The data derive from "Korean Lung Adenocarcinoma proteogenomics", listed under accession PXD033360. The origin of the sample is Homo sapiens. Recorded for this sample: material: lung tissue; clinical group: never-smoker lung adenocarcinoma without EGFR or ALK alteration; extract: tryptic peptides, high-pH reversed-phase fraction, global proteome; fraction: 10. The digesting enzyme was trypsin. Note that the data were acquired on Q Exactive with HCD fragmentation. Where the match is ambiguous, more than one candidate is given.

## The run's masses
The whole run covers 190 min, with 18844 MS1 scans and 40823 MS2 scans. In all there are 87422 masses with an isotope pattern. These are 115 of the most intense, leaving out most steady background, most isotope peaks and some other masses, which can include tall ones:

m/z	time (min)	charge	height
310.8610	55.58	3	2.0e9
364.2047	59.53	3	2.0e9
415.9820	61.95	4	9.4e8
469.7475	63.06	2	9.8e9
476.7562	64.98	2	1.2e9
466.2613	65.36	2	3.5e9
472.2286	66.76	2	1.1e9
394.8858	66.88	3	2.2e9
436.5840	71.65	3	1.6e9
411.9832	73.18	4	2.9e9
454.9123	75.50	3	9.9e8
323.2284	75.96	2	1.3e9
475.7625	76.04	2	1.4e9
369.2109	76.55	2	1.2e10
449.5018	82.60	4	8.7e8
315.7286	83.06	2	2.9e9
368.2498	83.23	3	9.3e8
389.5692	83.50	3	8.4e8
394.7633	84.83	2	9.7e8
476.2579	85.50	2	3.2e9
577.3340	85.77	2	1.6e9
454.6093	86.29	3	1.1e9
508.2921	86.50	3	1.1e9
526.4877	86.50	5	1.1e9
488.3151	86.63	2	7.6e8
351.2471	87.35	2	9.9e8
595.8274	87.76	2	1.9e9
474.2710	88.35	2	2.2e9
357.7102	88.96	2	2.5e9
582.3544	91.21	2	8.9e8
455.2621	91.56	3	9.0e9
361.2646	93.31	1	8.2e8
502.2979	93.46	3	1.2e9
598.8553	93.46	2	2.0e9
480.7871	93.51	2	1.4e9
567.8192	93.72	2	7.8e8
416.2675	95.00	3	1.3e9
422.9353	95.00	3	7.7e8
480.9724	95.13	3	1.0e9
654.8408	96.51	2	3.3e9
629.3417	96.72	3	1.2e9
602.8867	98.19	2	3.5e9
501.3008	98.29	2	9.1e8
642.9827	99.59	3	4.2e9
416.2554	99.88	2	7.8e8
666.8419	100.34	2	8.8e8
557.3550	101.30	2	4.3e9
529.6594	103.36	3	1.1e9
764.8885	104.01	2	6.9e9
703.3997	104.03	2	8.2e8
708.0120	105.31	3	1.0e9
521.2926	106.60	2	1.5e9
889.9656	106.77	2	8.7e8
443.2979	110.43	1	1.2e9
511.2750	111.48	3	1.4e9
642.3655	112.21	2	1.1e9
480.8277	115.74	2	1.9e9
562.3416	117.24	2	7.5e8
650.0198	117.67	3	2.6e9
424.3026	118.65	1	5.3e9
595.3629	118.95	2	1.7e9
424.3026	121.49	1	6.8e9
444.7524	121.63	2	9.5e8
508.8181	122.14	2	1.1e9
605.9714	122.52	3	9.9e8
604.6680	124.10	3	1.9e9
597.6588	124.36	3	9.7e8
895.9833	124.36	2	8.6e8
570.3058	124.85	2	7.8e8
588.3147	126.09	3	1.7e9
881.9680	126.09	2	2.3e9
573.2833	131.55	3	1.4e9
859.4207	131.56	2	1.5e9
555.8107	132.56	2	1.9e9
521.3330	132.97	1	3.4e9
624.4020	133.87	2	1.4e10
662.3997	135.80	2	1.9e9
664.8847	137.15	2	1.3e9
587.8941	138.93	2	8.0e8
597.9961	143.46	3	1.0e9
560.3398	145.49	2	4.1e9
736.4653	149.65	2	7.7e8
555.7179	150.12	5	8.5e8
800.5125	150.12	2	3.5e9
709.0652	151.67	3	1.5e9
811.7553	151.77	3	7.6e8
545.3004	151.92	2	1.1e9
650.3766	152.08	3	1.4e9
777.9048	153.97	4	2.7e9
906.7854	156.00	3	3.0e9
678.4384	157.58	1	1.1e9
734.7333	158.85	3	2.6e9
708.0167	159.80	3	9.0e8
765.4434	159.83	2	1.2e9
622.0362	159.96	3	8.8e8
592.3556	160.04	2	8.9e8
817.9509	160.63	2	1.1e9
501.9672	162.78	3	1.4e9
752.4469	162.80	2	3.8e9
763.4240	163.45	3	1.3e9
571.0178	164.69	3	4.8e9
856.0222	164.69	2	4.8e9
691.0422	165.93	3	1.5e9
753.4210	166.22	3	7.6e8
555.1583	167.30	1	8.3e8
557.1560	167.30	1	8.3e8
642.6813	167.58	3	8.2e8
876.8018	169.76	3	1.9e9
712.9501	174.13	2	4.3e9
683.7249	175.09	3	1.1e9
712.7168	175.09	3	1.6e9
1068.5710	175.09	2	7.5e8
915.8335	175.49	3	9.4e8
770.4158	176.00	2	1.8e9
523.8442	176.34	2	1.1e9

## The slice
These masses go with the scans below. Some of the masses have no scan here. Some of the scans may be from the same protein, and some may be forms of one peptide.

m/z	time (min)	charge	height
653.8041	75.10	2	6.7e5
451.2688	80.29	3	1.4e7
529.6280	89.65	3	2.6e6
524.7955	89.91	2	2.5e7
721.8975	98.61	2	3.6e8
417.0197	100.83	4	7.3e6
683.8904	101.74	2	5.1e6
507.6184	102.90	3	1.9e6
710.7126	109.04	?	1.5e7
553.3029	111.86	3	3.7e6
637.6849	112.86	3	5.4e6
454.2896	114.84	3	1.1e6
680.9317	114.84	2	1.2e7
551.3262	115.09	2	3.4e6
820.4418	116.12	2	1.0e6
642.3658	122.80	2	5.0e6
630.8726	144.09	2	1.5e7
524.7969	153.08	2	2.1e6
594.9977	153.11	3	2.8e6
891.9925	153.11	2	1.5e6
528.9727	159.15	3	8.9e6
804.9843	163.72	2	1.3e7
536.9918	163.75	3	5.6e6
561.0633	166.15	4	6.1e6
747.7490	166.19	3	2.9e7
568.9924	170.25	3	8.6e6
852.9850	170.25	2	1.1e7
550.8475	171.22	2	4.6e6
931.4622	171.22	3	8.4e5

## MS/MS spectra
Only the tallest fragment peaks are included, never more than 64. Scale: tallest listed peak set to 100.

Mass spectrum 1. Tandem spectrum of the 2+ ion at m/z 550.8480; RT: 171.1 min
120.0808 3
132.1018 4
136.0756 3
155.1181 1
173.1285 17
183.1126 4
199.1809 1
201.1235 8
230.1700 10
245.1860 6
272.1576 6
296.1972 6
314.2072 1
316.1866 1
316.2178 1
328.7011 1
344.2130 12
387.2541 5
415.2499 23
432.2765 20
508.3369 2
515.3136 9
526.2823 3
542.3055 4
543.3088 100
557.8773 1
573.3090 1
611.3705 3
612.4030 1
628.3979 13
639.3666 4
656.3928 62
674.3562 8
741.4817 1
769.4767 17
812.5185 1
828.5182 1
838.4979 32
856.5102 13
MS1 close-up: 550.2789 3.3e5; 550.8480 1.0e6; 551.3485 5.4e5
Marked peaks:
132.10  y(1)
245.19  y(2)
344.21  b(1)
415.25  b(2)
543.31  b(3)
656.39  b(4)
769.48  b(5)
856.51  b(6)
314.21  y(3)-18
526.28  b(3)-17
639.37  b(4)-17
838.50  b(6)-18
316.22  a(1)
387.25  a(2)
515.31  a(3)
628.40  a(4)
741.48  a(5)
828.52  a(6)
173.13  internal-LS-28
183.11  internal-LS-18
201.12  internal-LS
230.17  tag ion
Putative peptide: (+229.16)-NAQLLSLI [0.99]

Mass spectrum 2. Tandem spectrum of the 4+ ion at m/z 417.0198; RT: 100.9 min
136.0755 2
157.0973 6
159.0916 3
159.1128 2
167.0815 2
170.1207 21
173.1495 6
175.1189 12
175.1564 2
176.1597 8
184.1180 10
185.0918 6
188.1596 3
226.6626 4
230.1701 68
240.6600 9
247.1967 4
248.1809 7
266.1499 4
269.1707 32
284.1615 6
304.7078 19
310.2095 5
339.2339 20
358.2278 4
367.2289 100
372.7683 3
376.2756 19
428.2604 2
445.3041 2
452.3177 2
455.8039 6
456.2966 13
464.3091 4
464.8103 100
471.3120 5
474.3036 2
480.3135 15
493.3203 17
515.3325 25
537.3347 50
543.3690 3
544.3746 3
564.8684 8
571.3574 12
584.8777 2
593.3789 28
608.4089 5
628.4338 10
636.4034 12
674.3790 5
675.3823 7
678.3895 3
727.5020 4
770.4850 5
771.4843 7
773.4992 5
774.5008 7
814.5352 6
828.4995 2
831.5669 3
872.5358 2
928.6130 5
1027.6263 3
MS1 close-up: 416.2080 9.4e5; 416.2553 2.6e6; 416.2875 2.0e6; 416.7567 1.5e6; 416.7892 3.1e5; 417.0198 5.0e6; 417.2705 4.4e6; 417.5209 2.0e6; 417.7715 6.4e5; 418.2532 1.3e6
Marked peaks:
376.28  y(1)
372.77  y(4)^2
831.57  y(5)
928.61  y(6)
464.81  y(6)^2
310.21  y(6)^3
515.33  y(7)^2
564.87  y(8)^2
593.38  y(9)^2
367.23  b(1)
184.12  b(1)^2
480.31  b(2)
240.66  b(2)^2
537.33  b(3)
269.17  b(3)^2
636.40  b(4)
628.43  y(3)-17
727.50  y(4)-17
814.54  y(5)-17
455.80  y(6)-18^2
456.30  y(6)-17^2
339.23  a(1)
452.32  a(2)
608.41  a(4)
157.10  internal-GV
167.08  internal-PS-18
185.09  internal-PS
266.15  internal-PSV-18
284.16  internal-PSV
230.17  tag ion
Putative peptide: (+229.16)-HLGVTPSVIRK(+229.16) [0.99]

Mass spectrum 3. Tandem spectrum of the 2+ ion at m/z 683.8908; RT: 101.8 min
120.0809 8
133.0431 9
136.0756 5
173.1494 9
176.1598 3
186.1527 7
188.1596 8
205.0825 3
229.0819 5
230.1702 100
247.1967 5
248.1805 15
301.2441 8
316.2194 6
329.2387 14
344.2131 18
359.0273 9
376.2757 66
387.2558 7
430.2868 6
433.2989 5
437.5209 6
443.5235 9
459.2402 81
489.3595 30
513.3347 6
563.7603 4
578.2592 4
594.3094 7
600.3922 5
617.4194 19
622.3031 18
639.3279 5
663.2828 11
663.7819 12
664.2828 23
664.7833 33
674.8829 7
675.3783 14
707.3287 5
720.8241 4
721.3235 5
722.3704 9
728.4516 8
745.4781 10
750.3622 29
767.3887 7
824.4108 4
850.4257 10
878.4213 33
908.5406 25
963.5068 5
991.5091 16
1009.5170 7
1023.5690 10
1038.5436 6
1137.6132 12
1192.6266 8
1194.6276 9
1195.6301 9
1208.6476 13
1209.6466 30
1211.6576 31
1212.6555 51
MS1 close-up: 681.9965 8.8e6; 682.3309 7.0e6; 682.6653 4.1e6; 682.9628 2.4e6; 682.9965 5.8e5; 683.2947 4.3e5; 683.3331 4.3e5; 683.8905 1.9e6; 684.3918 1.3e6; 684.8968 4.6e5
Marked peaks:
376.28  y(1)
489.36  y(2)
617.42  y(3)
745.48  y(4)
908.54  y(5)
1023.57  y(6)
344.21  b(1)
459.24  b(2)
622.30  b(3)
750.36  b(4)
878.42  b(5)
991.51  b(6)
600.39  y(3)-17
728.45  y(4)-17
316.22  a(1)
594.31  a(3)
722.37  a(4)
850.43  a(5)
963.51  a(6)
674.88  parent-18^2
675.38  parent-17^2
136.08  Imm-Y
230.17  tag ion
Putative peptide: (+229.16)-NDYQQLK(+229.16) [0.99]

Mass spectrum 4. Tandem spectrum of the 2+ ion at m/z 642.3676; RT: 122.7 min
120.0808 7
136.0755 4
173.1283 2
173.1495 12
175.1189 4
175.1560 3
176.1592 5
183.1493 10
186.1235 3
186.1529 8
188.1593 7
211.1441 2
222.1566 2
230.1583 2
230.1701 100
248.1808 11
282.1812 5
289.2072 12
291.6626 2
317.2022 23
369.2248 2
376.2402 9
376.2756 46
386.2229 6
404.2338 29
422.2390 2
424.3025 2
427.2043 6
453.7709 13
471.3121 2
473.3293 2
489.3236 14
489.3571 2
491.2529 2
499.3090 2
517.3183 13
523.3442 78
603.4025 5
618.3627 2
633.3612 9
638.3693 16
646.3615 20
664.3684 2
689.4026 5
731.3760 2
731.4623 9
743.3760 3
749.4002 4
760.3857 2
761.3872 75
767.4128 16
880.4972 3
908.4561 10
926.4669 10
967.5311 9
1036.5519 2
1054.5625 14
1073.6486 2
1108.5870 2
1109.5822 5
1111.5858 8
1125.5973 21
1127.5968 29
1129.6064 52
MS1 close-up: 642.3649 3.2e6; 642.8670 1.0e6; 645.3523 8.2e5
Marked peaks:
376.28  y(1)
523.34  y(2)
638.37  y(3)
767.41  y(4)
880.50  y(5)
967.53  y(6)
317.20  b(1)
404.23  b(2)
517.32  b(3)
646.36  b(4)
761.39  b(5)
908.46  b(6)
749.40  y(4)-18
386.22  b(2)-18
499.31  b(3)-18
743.38  b(5)-18
289.21  a(1)
376.24  a(2)
489.32  a(3)
618.36  a(4)
633.36  parent-18^2
120.08  Imm-F
230.17  tag ion
Putative peptide: (+229.16)-SSIEDFK(+229.16) [0.99]

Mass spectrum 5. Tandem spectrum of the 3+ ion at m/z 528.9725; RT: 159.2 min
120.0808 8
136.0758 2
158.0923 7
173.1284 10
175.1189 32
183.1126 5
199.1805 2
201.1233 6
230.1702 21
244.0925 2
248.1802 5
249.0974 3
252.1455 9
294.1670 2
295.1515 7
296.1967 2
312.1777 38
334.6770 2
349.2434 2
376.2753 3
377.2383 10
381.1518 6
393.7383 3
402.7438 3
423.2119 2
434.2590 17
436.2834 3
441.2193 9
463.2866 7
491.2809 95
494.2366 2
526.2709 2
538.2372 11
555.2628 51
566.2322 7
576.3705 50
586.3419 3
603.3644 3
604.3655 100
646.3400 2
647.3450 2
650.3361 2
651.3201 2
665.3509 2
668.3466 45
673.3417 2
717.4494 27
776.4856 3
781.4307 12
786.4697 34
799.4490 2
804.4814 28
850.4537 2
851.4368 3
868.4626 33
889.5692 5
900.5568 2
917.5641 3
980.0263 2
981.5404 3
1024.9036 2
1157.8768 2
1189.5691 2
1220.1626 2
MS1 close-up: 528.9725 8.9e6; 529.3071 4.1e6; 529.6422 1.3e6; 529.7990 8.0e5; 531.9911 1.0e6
Marked peaks:
175.12  y(1)
312.18  y(2)
441.22  y(3)
555.26  y(4)
668.35  y(5)
334.68  y(5)^2
781.43  y(6)
868.46  y(7)
981.54  y(8)
377.24  b(1)
434.26  b(2)
491.28  b(3)
604.37  b(4)
717.45  b(5)
804.48  b(6)
917.56  b(7)
158.09  y(1)-17
294.17  y(2)-18
295.15  y(2)-17
423.21  y(3)-18
538.24  y(4)-17
650.34  y(5)-18
651.32  y(5)-17
850.45  y(7)-18
851.44  y(7)-17
786.47  b(6)-18
349.24  a(1)
463.29  a(3)
576.37  a(4)
776.49  a(6)
889.57  a(7)
173.13  internal-LS-28
183.11  internal-LS-18
201.12  internal-LS
244.09  internal-NE
381.15  internal-NEH
494.24  internal-INEH
120.08  Imm-F
230.17  tag ion
Putative peptide: (+229.16)-FGGILSLINEHR [0.99]

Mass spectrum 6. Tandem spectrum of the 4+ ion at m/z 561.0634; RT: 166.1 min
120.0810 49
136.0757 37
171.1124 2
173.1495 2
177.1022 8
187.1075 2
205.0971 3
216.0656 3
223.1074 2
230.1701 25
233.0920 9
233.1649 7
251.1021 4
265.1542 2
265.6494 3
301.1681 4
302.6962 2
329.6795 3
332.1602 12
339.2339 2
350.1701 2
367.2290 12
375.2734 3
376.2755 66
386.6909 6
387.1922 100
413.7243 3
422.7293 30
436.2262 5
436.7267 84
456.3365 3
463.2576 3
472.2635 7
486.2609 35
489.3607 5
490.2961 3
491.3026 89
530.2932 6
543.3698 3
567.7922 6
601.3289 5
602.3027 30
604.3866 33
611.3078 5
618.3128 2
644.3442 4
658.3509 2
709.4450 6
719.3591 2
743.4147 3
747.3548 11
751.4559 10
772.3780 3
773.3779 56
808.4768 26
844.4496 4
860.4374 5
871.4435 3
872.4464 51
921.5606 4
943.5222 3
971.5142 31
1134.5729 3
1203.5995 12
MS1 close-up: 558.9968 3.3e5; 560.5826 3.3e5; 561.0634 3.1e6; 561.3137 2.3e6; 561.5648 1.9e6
Marked peaks:
376.28  y(1)
491.30  y(2)
604.39  y(3)
302.70  y(3)^2
751.46  y(4)
808.48  y(5)
921.56  y(6)
367.23  b(1)
530.29  b(2)
265.65  b(2)^2
601.33  b(3)
301.17  b(3)^2
658.35  b(4)
329.68  b(4)^2
773.38  b(5)
387.19  b(5)^2
872.45  b(6)
436.73  b(6)^2
971.51  b(7)
486.26  b(7)^2
1134.57  b(8)
567.79  b(8)^2
611.31  b(9)^2
1203.60  b(9)-18
602.30  b(9)-18^2
339.23  a(1)
844.45  a(6)
943.52  a(7)
171.11  internal-IG
177.10  internal-GF-28
187.11  internal-SV
205.10  internal-GF
223.11  internal-YS-28
233.09  internal-YS-18
251.10  internal-YS
332.16  internal-VYS-18
350.17  internal-VYS
463.26  internal-YSVI
120.08  Imm-F
136.08  Imm-Y
230.17  tag ion
Putative peptide: (+229.16)-HYAGDVVYSVIGFIDK(+229.16) [0.99]

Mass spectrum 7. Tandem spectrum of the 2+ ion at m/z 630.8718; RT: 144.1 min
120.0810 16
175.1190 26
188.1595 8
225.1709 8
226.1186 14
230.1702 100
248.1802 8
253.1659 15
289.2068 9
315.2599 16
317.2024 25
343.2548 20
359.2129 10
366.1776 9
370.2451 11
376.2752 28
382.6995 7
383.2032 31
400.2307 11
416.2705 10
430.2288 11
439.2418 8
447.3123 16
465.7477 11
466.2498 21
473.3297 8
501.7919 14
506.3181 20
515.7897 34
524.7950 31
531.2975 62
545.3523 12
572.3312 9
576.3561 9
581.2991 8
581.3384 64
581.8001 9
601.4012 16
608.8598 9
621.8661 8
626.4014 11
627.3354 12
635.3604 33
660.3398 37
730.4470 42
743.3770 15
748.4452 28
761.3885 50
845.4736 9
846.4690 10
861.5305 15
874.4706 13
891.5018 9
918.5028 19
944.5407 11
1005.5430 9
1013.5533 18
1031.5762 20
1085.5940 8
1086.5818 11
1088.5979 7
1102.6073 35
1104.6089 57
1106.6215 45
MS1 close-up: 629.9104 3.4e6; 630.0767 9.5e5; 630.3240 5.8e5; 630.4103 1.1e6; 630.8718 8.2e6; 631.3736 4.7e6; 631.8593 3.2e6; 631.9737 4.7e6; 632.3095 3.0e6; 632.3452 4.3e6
Marked peaks:
601.40  y(5)
730.45  y(6)
845.47  y(7)
944.54  y(8)
317.20  b(1)
416.27  b(2)
531.30  b(3)
660.34  b(4)
761.39  b(5)
874.47  b(6)
515.79  b(7)^2
572.33  b(8)^2
370.25  y(3)-17
743.38  b(5)-18
1013.55  b(7)-17
289.21  a(1)
621.87  parent-18^2
230.17  tag ion
Putative peptide: (+229.16)-SVDETLRLV [0.99]

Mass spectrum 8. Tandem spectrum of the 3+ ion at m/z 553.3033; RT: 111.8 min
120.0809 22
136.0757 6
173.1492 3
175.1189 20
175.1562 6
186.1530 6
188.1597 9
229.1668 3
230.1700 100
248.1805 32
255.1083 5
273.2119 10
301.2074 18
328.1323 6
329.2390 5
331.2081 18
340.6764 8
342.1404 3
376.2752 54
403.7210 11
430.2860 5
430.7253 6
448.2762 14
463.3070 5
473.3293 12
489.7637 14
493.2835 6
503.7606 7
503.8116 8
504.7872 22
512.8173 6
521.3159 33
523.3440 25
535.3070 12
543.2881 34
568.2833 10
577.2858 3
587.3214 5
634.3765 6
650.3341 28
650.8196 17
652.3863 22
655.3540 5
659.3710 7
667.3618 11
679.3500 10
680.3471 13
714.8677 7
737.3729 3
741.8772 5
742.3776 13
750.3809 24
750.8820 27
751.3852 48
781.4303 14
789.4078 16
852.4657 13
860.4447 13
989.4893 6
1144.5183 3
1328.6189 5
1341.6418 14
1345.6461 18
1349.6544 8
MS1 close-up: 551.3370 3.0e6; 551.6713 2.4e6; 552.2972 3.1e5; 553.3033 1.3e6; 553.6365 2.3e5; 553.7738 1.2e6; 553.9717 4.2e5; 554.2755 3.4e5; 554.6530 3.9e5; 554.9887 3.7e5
Marked peaks:
376.28  y(1)
523.34  y(2)
652.39  y(3)
781.43  y(4)
852.47  y(5)
504.79  y(6)^2
679.35  y(9)^2
301.21  b(1)
448.28  b(2)
535.31  b(3)
650.33  b(4)
403.72  b(5)^2
503.76  b(7)^2
568.28  b(8)^2
634.38  y(3)-18
789.41  b(5)-17
860.44  b(6)-17
430.73  b(6)-17^2
989.49  b(7)-17
273.21  a(1)
120.08  Imm-F
230.17  tag ion
Putative peptide: (+229.16)-AFSDRAEEFK(+229.16) [0.99]

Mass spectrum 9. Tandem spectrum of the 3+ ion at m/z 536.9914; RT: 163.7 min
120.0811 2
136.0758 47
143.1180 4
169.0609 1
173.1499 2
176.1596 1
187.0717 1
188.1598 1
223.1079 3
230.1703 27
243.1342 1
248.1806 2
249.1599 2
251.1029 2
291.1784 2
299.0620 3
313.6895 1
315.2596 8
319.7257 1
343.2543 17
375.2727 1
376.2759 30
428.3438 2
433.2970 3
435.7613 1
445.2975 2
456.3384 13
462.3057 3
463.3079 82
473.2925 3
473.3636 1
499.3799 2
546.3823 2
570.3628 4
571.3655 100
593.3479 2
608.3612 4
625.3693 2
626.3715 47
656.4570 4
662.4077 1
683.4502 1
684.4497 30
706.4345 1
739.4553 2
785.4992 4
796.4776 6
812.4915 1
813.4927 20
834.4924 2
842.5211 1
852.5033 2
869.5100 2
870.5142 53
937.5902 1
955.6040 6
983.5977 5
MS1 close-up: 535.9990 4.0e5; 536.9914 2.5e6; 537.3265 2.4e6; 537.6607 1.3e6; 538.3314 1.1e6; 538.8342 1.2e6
Marked peaks:
376.28  y(1)
463.31  y(2)
626.37  y(3)
313.69  y(3)^2
739.46  y(4)
796.48  y(5)
343.25  b(1)
456.34  b(2)
571.37  b(3)
684.45  b(4)
813.49  b(5)
870.51  b(6)
983.60  b(7)
445.30  y(2)-18
608.36  y(3)-18
852.50  b(6)-18
315.26  a(1)
428.34  a(2)
656.46  a(4)
785.50  a(5)
842.52  a(6)
955.60  a(7)
169.06  internal-EG-18
187.07  internal-EG
223.11  internal-YS-28
243.13  internal-IE
251.10  internal-YS
136.08  Imm-Y
230.17  tag ion
Putative peptide: (+229.16)-LLDIEGLYSK(+229.16) [0.99]

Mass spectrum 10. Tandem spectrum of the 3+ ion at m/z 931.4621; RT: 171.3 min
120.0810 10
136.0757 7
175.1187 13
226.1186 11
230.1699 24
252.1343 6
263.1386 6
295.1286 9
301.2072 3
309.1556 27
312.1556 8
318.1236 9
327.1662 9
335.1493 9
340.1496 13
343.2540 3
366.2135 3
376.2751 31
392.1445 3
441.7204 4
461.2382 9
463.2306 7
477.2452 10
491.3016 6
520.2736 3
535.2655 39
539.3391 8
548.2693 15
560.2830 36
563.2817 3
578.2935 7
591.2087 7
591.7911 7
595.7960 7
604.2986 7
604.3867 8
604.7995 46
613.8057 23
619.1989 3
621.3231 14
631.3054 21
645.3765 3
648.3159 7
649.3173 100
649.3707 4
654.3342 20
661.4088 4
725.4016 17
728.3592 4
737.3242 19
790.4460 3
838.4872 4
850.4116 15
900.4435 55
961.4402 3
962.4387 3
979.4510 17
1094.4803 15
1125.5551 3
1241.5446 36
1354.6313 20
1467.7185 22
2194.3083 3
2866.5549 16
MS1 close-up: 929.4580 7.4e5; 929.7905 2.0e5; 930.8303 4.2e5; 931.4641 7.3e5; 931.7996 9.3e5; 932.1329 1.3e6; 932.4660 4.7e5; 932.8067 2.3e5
Marked peaks:
175.12  y(1)
335.15  y(2)
535.27  y(4)
737.32  y(6)
850.41  y(7)
979.45  y(8)
1094.48  y(9)
1241.54  y(10)
1354.63  y(11)
1467.72  y(12)
301.21  b(1)
461.24  b(2)
548.27  b(3)
649.32  b(4)
900.44  b(7)
1125.56  b(9)
318.12  y(2)-17
961.44  y(8)-18
631.31  b(4)-18
728.36  b(5)-18
520.27  a(3)
621.32  a(4)
226.12  internal-PQ
252.13  internal-PPG
309.16  internal-PQT-18
327.17  internal-PQT
392.14  internal-FDE
477.25  internal-PPGPQ
578.29  internal-PPGPQT
120.08  Imm-F
230.17  tag ion
962.44  y(8)-18 M+1
Putative peptide: (+229.16)-AC(+57.02)STPPGPQTVLIFDELSDSLC(+57.02)R [0.99]

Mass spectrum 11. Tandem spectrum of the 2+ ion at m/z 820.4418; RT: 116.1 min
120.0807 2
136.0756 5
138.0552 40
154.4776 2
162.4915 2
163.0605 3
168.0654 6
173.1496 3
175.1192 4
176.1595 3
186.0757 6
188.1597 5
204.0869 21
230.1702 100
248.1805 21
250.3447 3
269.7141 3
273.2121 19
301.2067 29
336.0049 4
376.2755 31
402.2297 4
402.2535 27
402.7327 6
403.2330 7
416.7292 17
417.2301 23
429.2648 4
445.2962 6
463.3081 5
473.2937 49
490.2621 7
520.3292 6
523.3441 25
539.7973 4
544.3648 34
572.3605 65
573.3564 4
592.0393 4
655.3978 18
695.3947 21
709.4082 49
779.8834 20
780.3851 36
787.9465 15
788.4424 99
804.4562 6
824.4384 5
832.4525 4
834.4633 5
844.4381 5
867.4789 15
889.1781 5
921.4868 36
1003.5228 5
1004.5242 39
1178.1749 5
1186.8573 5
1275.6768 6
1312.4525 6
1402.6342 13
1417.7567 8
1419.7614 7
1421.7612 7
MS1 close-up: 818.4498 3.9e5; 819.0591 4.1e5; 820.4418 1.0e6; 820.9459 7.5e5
Marked peaks:
376.28  y(1)
523.34  y(2)
709.41  y(4)
824.44  y(5)
921.49  y(6)
301.21  b(1)
402.25  b(2)
473.29  b(3)
572.36  b(4)
1004.52  y(7)-64
1275.68  y(10)-64
655.40  b(5)-64
867.48  b(7)-64
273.21  a(1)
445.30  a(3)
544.36  a(4)
788.44  parent-64^2
120.08  Imm-F
230.17  tag ion
Putative peptide: (+229.16)-ATAVM(+15.99)PDGQ(+0.98)FK(+229.16) [0.98]

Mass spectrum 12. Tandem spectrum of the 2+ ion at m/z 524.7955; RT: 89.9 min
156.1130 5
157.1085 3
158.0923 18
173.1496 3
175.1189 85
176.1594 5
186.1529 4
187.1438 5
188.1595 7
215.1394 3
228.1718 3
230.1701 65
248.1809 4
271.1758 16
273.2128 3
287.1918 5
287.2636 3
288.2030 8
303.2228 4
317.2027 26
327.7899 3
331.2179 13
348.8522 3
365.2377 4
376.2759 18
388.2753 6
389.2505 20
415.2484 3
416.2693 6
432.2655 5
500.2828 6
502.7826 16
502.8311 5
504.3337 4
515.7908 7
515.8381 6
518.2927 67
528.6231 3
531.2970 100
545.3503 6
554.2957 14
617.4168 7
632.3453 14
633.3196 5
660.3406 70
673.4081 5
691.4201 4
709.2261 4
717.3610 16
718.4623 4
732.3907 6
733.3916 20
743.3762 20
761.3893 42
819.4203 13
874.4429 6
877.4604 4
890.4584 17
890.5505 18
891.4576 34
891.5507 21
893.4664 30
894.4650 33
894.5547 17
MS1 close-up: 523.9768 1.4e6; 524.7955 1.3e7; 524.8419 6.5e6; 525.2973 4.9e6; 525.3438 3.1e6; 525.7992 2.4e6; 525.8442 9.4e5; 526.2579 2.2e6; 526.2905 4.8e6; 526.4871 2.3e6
Compared with scan 7, this peptide measures about 212.15 Da lighter. Recurring here: scan 7's b(1), b(2), b(3), b(4) and b(5). Moved by the same mass: that scan's y(5) to 389.25 (y(3) here), y(6) to 518.29 (y(4) here), y(7) to 633.32 (y(5) here), y(8) to 732.39 (y(6) here).
Marked peaks:
175.12  y(1)
288.20  y(2)
389.25  y(3)
518.29  y(4)
633.32  y(5)
732.39  y(6)
317.20  b(1)
416.27  b(2)
531.30  b(3)
660.34  b(4)
761.39  b(5)
157.11  y(1)-18
158.09  y(1)-17
271.18  y(2)-17
500.28  y(4)-18
743.38  b(5)-18
388.28  a(2)
632.35  a(4)
733.39  a(5)
515.79  parent-18^2
187.14  internal-TL-28
215.14  internal-TL
230.17  tag ion
Putative peptide: (+229.16)-SVDETLR [0.99]

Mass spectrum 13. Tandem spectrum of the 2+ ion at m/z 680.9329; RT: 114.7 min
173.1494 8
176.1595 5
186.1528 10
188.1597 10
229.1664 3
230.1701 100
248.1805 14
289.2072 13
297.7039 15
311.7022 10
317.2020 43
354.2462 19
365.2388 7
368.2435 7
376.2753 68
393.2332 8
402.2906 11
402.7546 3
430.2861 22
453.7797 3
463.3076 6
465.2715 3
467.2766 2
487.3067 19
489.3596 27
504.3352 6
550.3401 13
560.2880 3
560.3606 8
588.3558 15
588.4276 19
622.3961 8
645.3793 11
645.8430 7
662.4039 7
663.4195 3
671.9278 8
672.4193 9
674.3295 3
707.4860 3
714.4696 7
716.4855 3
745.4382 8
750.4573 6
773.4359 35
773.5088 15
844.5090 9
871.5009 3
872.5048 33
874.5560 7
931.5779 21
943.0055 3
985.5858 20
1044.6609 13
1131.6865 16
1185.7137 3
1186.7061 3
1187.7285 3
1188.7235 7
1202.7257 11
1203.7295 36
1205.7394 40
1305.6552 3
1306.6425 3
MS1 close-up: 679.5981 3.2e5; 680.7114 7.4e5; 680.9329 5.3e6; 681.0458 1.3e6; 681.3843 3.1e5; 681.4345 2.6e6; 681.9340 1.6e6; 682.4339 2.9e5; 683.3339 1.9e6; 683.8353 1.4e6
Marked peaks:
376.28  y(1)
489.36  y(2)
588.43  y(3)
716.49  y(4)
773.51  y(5)
874.56  y(6)
931.58  y(7)
1044.66  y(8)
317.20  b(1)
430.29  b(2)
487.31  b(3)
588.36  b(4)
645.38  b(5)
773.44  b(6)
872.50  b(7)
985.59  b(8)
289.21  a(1)
402.29  a(2)
560.36  a(4)
745.44  a(6)
844.51  a(7)
671.93  parent-18^2
672.42  parent-17^2
230.17  tag ion
Putative peptide: (+229.16)-SLGTGQVIK(+229.16) [0.99]

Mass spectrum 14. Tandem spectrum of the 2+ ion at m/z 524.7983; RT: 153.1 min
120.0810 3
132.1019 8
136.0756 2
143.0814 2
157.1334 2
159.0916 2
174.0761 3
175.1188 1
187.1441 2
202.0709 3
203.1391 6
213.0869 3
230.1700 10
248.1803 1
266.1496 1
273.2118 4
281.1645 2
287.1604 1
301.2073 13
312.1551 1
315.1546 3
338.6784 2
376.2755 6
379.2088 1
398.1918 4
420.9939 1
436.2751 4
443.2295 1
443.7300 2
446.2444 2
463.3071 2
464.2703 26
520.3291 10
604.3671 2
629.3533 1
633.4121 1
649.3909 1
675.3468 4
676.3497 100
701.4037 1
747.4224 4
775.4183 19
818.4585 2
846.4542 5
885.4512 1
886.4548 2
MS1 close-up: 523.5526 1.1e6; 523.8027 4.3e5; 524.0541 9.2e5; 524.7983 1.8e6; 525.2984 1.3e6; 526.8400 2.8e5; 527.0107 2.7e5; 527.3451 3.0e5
Marked peaks:
132.10  y(1)
203.14  y(2)
301.21  b(1)
464.27  b(2)
676.35  b(4)
775.42  b(5)
846.45  b(6)
273.21  a(1)
436.28  a(2)
747.42  a(5)
818.46  a(6)
143.08  internal-AA
213.09  internal-PD
312.16  internal-PDV
136.08  Imm-Y
230.17  tag ion
Putative peptide: (+229.16)-AYPDVAAL [0.99]

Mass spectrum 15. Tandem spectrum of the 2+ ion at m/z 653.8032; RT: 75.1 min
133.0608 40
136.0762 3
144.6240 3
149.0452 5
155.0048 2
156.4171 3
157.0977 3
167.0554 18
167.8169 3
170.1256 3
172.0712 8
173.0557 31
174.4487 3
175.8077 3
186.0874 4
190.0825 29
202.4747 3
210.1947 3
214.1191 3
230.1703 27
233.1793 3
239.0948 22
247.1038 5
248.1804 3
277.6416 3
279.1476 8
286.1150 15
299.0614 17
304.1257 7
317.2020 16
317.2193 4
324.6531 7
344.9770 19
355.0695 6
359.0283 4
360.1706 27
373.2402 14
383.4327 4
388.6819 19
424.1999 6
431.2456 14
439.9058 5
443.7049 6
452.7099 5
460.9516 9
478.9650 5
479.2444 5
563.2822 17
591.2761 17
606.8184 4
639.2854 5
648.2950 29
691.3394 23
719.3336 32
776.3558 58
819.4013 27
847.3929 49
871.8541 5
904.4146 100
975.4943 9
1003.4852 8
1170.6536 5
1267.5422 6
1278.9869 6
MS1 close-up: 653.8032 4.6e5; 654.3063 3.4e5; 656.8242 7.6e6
Marked peaks:
133.06  y(1)
190.08  y(2)
247.10  y(3)
304.13  y(4)
317.20  b(1)
431.25  b(3)
591.28  b(4)
648.30  b(5)
719.33  b(6)
776.36  b(7)
847.39  b(8)
904.41  b(9)
1003.49  b(10)
172.07  y(2)-18
173.06  y(2)-17
286.12  y(4)-18
563.28  a(4)
691.34  a(6)
819.40  a(8)
975.49  a(10)
157.10  internal-GV
186.09  internal-GAG
214.12  internal-GVG
230.17  tag ion
Putative peptide: (+229.16)-SGGC(+57.02)GAGAGVGGGN [0.99]

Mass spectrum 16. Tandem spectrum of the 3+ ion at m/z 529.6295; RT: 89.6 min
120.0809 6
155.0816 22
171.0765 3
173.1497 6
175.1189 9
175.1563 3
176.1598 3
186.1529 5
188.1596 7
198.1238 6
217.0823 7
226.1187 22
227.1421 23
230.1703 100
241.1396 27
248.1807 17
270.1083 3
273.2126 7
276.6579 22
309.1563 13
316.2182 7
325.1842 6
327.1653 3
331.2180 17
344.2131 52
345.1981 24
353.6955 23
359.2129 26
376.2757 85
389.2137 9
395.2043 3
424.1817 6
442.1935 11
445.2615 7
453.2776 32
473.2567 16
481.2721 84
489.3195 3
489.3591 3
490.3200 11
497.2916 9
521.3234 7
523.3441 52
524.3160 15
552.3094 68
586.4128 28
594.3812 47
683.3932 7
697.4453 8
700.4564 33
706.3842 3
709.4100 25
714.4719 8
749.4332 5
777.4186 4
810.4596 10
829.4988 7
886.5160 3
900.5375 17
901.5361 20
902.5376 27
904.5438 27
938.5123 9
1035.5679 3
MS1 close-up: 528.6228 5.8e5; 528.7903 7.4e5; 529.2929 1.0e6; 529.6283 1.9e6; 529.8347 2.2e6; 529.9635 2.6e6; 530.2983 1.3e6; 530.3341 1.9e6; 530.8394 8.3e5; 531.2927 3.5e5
Marked peaks:
376.28  y(1)
523.34  y(2)
594.38  y(3)
709.41  y(4)
810.46  y(5)
938.51  y(7)
1035.57  y(8)
344.21  b(1)
481.27  b(2)
241.14  b(2)^2
552.31  b(3)
276.66  b(3)^2
325.18  b(4)^2
706.38  b(5)
353.70  b(5)^2
777.42  b(6)
389.21  b(6)^2
316.22  a(1)
453.28  a(2)
524.32  a(3)
155.08  internal-PG
217.08  internal-TD
226.12  internal-APG
327.17  internal-PGAT
442.19  internal-PGATD
120.08  Imm-F
230.17  tag ion
Putative peptide: (+229.16)-NHAPGATDAFK(+229.16) [0.99]

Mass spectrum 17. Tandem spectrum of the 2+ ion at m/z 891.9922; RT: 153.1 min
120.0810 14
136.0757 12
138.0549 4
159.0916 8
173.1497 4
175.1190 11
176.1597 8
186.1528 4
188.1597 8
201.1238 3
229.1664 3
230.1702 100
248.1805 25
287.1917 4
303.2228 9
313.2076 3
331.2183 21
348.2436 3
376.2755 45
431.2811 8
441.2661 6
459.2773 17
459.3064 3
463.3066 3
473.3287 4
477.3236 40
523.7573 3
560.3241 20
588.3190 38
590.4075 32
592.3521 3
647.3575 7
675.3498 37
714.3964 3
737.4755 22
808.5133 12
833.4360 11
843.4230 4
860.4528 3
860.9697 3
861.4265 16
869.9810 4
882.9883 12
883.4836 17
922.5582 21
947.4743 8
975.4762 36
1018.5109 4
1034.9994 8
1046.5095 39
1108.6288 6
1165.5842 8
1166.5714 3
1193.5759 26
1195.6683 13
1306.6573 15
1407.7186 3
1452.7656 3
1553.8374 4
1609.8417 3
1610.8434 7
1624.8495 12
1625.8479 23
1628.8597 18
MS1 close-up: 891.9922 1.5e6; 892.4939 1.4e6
Marked peaks:
376.28  y(1)
477.32  y(2)
590.41  y(3)
737.48  y(4)
808.51  y(5)
922.56  y(6)
1108.63  y(7)
1195.67  y(8)
1452.77  y(10)
331.22  b(1)
459.28  b(2)
588.32  b(3)
675.35  b(4)
861.43  b(5)
975.48  b(6)
1046.51  b(7)
1193.58  b(8)
1306.66  b(9)
1407.72  b(10)
459.31  y(2)-18
441.27  b(2)-18
843.42  b(5)-18
303.22  a(1)
431.28  a(2)
560.32  a(3)
647.36  a(4)
833.44  a(5)
947.47  a(6)
1018.51  a(7)
1165.58  a(8)
882.99  parent-18^2
883.48  parent-17^2
120.08  Imm-F
159.09  Imm-W
230.17  tag ion
Putative peptide: (+229.16)-TQESWNAFLTK(+229.16) [0.99]

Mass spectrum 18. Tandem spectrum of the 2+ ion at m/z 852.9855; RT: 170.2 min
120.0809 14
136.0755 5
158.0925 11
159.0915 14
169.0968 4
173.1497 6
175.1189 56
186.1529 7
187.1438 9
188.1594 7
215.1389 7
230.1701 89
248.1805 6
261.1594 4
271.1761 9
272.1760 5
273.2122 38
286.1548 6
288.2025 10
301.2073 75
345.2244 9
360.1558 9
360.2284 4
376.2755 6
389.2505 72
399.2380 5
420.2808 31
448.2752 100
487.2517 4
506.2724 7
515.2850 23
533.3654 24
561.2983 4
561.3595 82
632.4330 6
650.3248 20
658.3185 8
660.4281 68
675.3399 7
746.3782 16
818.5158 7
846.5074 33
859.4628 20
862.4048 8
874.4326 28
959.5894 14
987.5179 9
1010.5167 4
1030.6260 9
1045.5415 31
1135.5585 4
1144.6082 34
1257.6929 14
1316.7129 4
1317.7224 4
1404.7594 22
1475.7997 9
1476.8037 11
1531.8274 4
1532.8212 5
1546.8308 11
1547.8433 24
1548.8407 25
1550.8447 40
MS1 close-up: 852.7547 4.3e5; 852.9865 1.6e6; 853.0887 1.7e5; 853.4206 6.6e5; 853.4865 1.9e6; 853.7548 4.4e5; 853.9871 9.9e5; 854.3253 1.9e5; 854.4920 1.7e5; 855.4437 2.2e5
Marked peaks:
175.12  y(1)
288.20  y(2)
389.25  y(3)
561.30  y(5)
675.34  y(6)
746.38  y(7)
859.46  y(8)
1045.54  y(9)
1144.61  y(10)
1257.69  y(11)
1404.76  y(12)
301.21  b(1)
448.28  b(2)
561.36  b(3)
660.43  b(4)
846.51  b(5)
959.59  b(6)
1030.63  b(7)
1316.71  b(10)
158.09  y(1)-17
271.18  y(2)-17
487.25  y(4)-17
658.32  y(6)-17
273.21  a(1)
420.28  a(2)
533.37  a(3)
632.43  a(4)
818.52  a(5)
187.14  internal-TL-28
215.14  internal-TL
261.16  internal-FI
286.15  internal-VW
360.23  internal-FIV
399.24  internal-IVW
120.08  Imm-F
159.09  Imm-W
230.17  tag ion
1317.72  b(10) M+1
Putative peptide: (+229.16)-AFIVWLANGDTLR [0.99]

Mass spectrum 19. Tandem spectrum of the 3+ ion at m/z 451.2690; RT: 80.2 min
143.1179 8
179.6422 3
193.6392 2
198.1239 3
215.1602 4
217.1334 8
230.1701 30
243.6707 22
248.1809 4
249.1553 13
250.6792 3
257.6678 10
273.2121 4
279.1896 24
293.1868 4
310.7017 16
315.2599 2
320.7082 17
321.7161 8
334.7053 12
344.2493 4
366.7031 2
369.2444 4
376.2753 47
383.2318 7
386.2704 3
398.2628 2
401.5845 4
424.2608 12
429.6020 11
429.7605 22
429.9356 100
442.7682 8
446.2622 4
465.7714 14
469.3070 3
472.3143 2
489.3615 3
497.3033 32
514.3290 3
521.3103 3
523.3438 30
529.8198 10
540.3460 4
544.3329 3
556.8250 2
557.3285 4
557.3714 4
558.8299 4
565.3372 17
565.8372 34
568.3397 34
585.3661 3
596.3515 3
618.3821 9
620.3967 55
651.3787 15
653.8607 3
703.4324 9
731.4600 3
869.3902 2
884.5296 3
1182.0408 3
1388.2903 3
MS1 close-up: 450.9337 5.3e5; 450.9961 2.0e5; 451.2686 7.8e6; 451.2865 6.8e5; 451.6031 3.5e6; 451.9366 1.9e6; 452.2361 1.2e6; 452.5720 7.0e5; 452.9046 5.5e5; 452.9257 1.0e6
Marked peaks:
376.28  y(1)
523.34  y(2)
620.40  y(3)
310.70  y(3)^2
386.27  b(1)
193.64  b(1)^2
514.33  b(2)
257.67  b(2)^2
585.37  b(3)
293.19  b(3)^2
366.70  b(4)^2
703.43  y(4)-64
497.30  b(2)-17
249.16  b(2)-17^2
568.34  b(3)-17
557.37  a(3)
429.94  parent-64^3
230.17  tag ion
Putative peptide: (+229.16)-RQAM(+15.99)PFK(+229.16) [0.99]

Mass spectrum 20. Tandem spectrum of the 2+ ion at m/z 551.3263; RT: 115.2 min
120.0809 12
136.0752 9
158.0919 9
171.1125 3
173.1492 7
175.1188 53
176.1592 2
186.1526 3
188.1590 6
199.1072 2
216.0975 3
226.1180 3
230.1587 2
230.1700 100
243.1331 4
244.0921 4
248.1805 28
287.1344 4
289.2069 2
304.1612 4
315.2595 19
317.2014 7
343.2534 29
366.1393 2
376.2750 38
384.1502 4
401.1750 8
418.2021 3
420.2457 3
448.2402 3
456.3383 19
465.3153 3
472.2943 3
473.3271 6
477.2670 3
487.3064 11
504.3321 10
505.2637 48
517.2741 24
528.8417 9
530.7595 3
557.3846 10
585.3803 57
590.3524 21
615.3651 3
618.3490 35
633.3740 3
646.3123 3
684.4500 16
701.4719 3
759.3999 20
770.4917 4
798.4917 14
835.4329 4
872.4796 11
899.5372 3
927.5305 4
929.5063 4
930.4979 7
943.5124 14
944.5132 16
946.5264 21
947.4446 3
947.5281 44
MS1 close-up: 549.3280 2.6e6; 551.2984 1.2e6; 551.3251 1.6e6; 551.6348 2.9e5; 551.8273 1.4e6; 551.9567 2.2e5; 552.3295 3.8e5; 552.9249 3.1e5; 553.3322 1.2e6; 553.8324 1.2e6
Marked peaks:
175.12  y(1)
304.16  y(2)
418.20  y(3)
517.27  y(4)
646.31  y(5)
759.40  y(6)
343.25  b(1)
456.34  b(2)
585.38  b(3)
684.45  b(4)
798.49  b(5)
927.53  b(6)
158.09  y(1)-17
287.13  y(2)-17
401.18  y(3)-17
315.26  a(1)
557.38  a(3)
770.49  a(5)
899.54  a(6)
230.17  tag ion
Putative peptide: (+229.16)-LLEVNER [0.99]

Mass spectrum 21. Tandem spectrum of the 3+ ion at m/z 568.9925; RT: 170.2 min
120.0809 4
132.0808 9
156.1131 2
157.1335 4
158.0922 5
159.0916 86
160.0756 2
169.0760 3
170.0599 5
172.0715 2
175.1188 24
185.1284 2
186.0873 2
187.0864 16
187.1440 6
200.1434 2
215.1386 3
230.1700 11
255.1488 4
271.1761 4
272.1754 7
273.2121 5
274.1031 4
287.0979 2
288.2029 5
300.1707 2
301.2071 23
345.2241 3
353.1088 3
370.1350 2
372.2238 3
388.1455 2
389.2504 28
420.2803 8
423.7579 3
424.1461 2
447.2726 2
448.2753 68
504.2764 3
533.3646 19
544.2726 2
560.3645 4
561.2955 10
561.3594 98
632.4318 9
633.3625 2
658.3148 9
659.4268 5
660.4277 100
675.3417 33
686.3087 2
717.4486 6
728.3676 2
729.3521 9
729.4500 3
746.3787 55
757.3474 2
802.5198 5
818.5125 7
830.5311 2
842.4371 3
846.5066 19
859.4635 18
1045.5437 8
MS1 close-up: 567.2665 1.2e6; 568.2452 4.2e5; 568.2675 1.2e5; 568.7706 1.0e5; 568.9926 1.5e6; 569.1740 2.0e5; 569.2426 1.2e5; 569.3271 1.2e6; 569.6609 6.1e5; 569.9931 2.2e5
Same neutral mass as scan 18, in a different charge state and at about the same time. Shared peaks include scan 18's y(1), y(2), y(3), y(5), y(6), y(7), y(8) and y(9).
Marked peaks:
175.12  y(1)
288.20  y(2)
389.25  y(3)
504.28  y(4)
561.30  y(5)
675.34  y(6)
746.38  y(7)
859.46  y(8)
1045.54  y(9)
301.21  b(1)
448.28  b(2)
561.36  b(3)
660.43  b(4)
846.51  b(5)
158.09  y(1)-17
271.18  y(2)-17
372.22  y(3)-17
544.27  y(5)-17
658.31  y(6)-17
728.37  y(7)-18
729.35  y(7)-17
842.44  y(8)-17
273.21  a(1)
420.28  a(2)
533.36  a(3)
632.43  a(4)
818.51  a(5)
157.13  internal-LA-28
172.07  internal-NG
185.13  internal-LA
186.09  internal-AN
187.14  internal-TL-28
215.14  internal-TL
272.18  internal-WL-28
274.10  internal-GDT
287.10  internal-NGD
300.17  internal-WL
388.15  internal-NGDT
120.08  Imm-F
159.09  Imm-W
230.17  tag ion
Putative peptide: (+229.16)-AFIVWLANGDTLR [0.99]

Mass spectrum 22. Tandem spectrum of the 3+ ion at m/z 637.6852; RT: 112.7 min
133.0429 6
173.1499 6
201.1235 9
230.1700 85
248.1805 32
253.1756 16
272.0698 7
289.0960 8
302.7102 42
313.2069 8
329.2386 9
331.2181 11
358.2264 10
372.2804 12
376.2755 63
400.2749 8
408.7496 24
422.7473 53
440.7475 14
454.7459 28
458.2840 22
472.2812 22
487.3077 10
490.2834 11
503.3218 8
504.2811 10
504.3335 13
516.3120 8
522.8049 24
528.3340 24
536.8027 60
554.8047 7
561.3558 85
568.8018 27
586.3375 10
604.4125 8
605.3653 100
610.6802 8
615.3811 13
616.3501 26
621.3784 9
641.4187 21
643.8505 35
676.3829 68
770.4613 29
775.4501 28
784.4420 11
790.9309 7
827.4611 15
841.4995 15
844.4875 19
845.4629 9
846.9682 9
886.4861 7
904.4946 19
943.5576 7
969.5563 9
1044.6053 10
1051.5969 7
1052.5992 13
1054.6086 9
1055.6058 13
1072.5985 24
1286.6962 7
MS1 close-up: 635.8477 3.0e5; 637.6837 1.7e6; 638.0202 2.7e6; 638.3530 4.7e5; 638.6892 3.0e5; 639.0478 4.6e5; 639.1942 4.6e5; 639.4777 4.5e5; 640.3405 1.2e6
Marked peaks:
376.28  y(1)
504.33  y(2)
561.36  y(3)
676.38  y(4)
775.45  y(5)
904.49  y(6)
454.75  b(5)^2
504.28  b(6)^2
568.80  b(7)^2
487.31  y(2)-17
886.49  y(6)-18
516.31  b(2)-17
615.38  b(3)-17
844.49  b(5)-64
943.56  b(6)-64
1072.60  b(7)-64
1286.70  b(9)-64
604.41  a(3)
616.35  parent-64^3
230.17  tag ion
Putative peptide: (+229.16)-RFVM(+15.99)EVEVDGQK(+229.16) [0.99]

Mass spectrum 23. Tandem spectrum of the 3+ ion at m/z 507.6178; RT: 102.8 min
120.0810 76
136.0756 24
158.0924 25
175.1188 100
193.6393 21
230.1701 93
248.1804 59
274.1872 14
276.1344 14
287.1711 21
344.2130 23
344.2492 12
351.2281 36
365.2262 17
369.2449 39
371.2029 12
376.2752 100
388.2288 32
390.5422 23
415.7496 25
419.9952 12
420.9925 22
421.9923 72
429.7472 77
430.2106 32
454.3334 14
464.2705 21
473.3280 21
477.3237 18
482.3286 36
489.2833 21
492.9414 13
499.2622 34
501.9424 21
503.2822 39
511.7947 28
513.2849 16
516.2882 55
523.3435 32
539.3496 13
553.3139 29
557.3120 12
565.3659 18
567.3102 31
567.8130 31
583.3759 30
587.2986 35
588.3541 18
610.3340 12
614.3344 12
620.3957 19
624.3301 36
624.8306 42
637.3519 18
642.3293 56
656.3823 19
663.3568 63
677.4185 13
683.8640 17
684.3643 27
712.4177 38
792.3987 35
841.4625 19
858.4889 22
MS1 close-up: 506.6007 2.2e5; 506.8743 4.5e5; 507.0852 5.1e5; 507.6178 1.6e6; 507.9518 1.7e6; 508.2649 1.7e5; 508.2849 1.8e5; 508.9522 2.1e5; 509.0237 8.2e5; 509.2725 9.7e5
Marked peaks:
175.12  y(1)
274.19  y(2)
388.23  y(3)
516.29  y(4)
663.36  y(5)
792.40  y(6)
193.64  b(1)^2
365.23  b(4)^2
858.49  b(5)
429.75  b(5)^2
503.28  b(6)^2
567.31  b(7)^2
624.33  b(8)^2
158.09  y(1)-17
371.20  y(3)-17
499.26  y(4)-17
482.33  b(2)-17
583.38  b(3)-17
712.42  b(4)-17
841.46  b(5)-17
501.94  parent-17^3
276.13  internal-FQ
120.08  Imm-F
230.17  tag ion
567.81  b(7)^2 M+1
624.83  b(8)^2 M+1
Putative peptide: (+229.16)-RLTEEFQNVR [0.99]

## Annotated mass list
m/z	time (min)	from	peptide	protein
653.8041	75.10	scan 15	(+229.16)-SGGC(+57.02)GAGAGVGGGN	TOP2B
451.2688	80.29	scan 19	(+229.16)-RQAM(+15.99)PFK(+229.16)	RPL14
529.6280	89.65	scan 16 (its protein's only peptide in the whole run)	(+229.16)-NHAPGATDAFK(+229.16)	DNAJB14 (rests on one peptide)
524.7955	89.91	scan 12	(+229.16)-SVDETLR	PRDX1 (or a close relative)
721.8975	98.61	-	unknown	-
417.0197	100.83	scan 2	(+229.16)-HLGVTPSVIRK(+229.16)	TPP1
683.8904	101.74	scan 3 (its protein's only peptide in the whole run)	(+229.16)-NDYQQLK(+229.16)	IGF1R (rests on one peptide)
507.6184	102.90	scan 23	(+229.16)-RLTEEFQNVR	MRM2
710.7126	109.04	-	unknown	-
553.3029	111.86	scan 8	(+229.16)-AFSDRAEEFK(+229.16)	PRDX1
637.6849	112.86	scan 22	(+229.16)-RFVM(+15.99)EVEVDGQK(+229.16)	ILF3 (or a close relative)
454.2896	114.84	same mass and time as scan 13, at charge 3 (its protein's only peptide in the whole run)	(+229.16)-SLGTGQVIK(+229.16)	FKBP2 (rests on one peptide)
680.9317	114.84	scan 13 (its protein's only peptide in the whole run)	(+229.16)-SLGTGQVIK(+229.16)	FKBP2 (rests on one peptide)
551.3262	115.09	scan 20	(+229.16)-LLEVNER	MRM2
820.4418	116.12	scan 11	(+229.16)-ATAVM(+15.99)PDGQ(+0.98)FK(+229.16)	PRDX1
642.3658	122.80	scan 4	(+229.16)-SSIEDFK(+229.16)	NCKAP1
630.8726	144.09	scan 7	(+229.16)-SVDETLRLV	PRDX1 (or a close relative)
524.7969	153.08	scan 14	(+229.16)-AYPDVAAL	TPP1
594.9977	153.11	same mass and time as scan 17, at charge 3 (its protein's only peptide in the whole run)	(+229.16)-TQESWNAFLTK(+229.16)	TRAPPC10 (rests on one peptide)
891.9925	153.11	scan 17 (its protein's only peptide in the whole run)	(+229.16)-TQESWNAFLTK(+229.16)	TRAPPC10 (rests on one peptide)
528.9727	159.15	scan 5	(+229.16)-FGGILSLINEHR	TPP1
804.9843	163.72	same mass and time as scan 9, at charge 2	(+229.16)-LLDIEGLYSK(+229.16)	NUP205
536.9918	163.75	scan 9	(+229.16)-LLDIEGLYSK(+229.16)	NUP205
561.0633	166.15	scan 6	(+229.16)-HYAGDVVYSVIGFIDK(+229.16)	MYO1D
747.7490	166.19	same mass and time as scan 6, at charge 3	(+229.16)-HYAGDVVYSVIGFIDK(+229.16)	MYO1D
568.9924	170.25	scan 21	(+229.16)-AFIVWLANGDTLR	TBL2
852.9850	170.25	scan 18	(+229.16)-AFIVWLANGDTLR	TBL2
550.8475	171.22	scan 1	(+229.16)-NAQLLSLI	NCKAP1
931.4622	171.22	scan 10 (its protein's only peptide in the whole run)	(+229.16)-AC(+57.02)STPPGPQTVLIFDELSDSLC(+57.02)R	MIPEP (rests on one peptide)

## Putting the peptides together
- Scans 1 and 4: 2 peptides of Nck-associated protein 1 (NCKAP1, Q9Y2A7). These scans cover residues 226-233 and 937-943 of its 1128 residues.
- Scans 2, 5 and 14: 3 peptides of Tripeptidyl-peptidase 1 (TPP1, O14773). These scans cover residues 197-207, 448-455 and 481-492 of its 563 residues.
- Scans 7, 8, 11 and 12: 4 peptides of Peroxiredoxin-1 (PRDX1, Q06830). These scans cover residues 17-27, 58-67 and 152-160 of its 199 residues. 2 of the peptides could also come from a close relative.
- Scans 20 and 23: 2 peptides of rRNA methyltransferase 2, mitochondrial (MRM2, Q9UI43). These scans cover residues 60-66 and 207-216 of its 246 residues.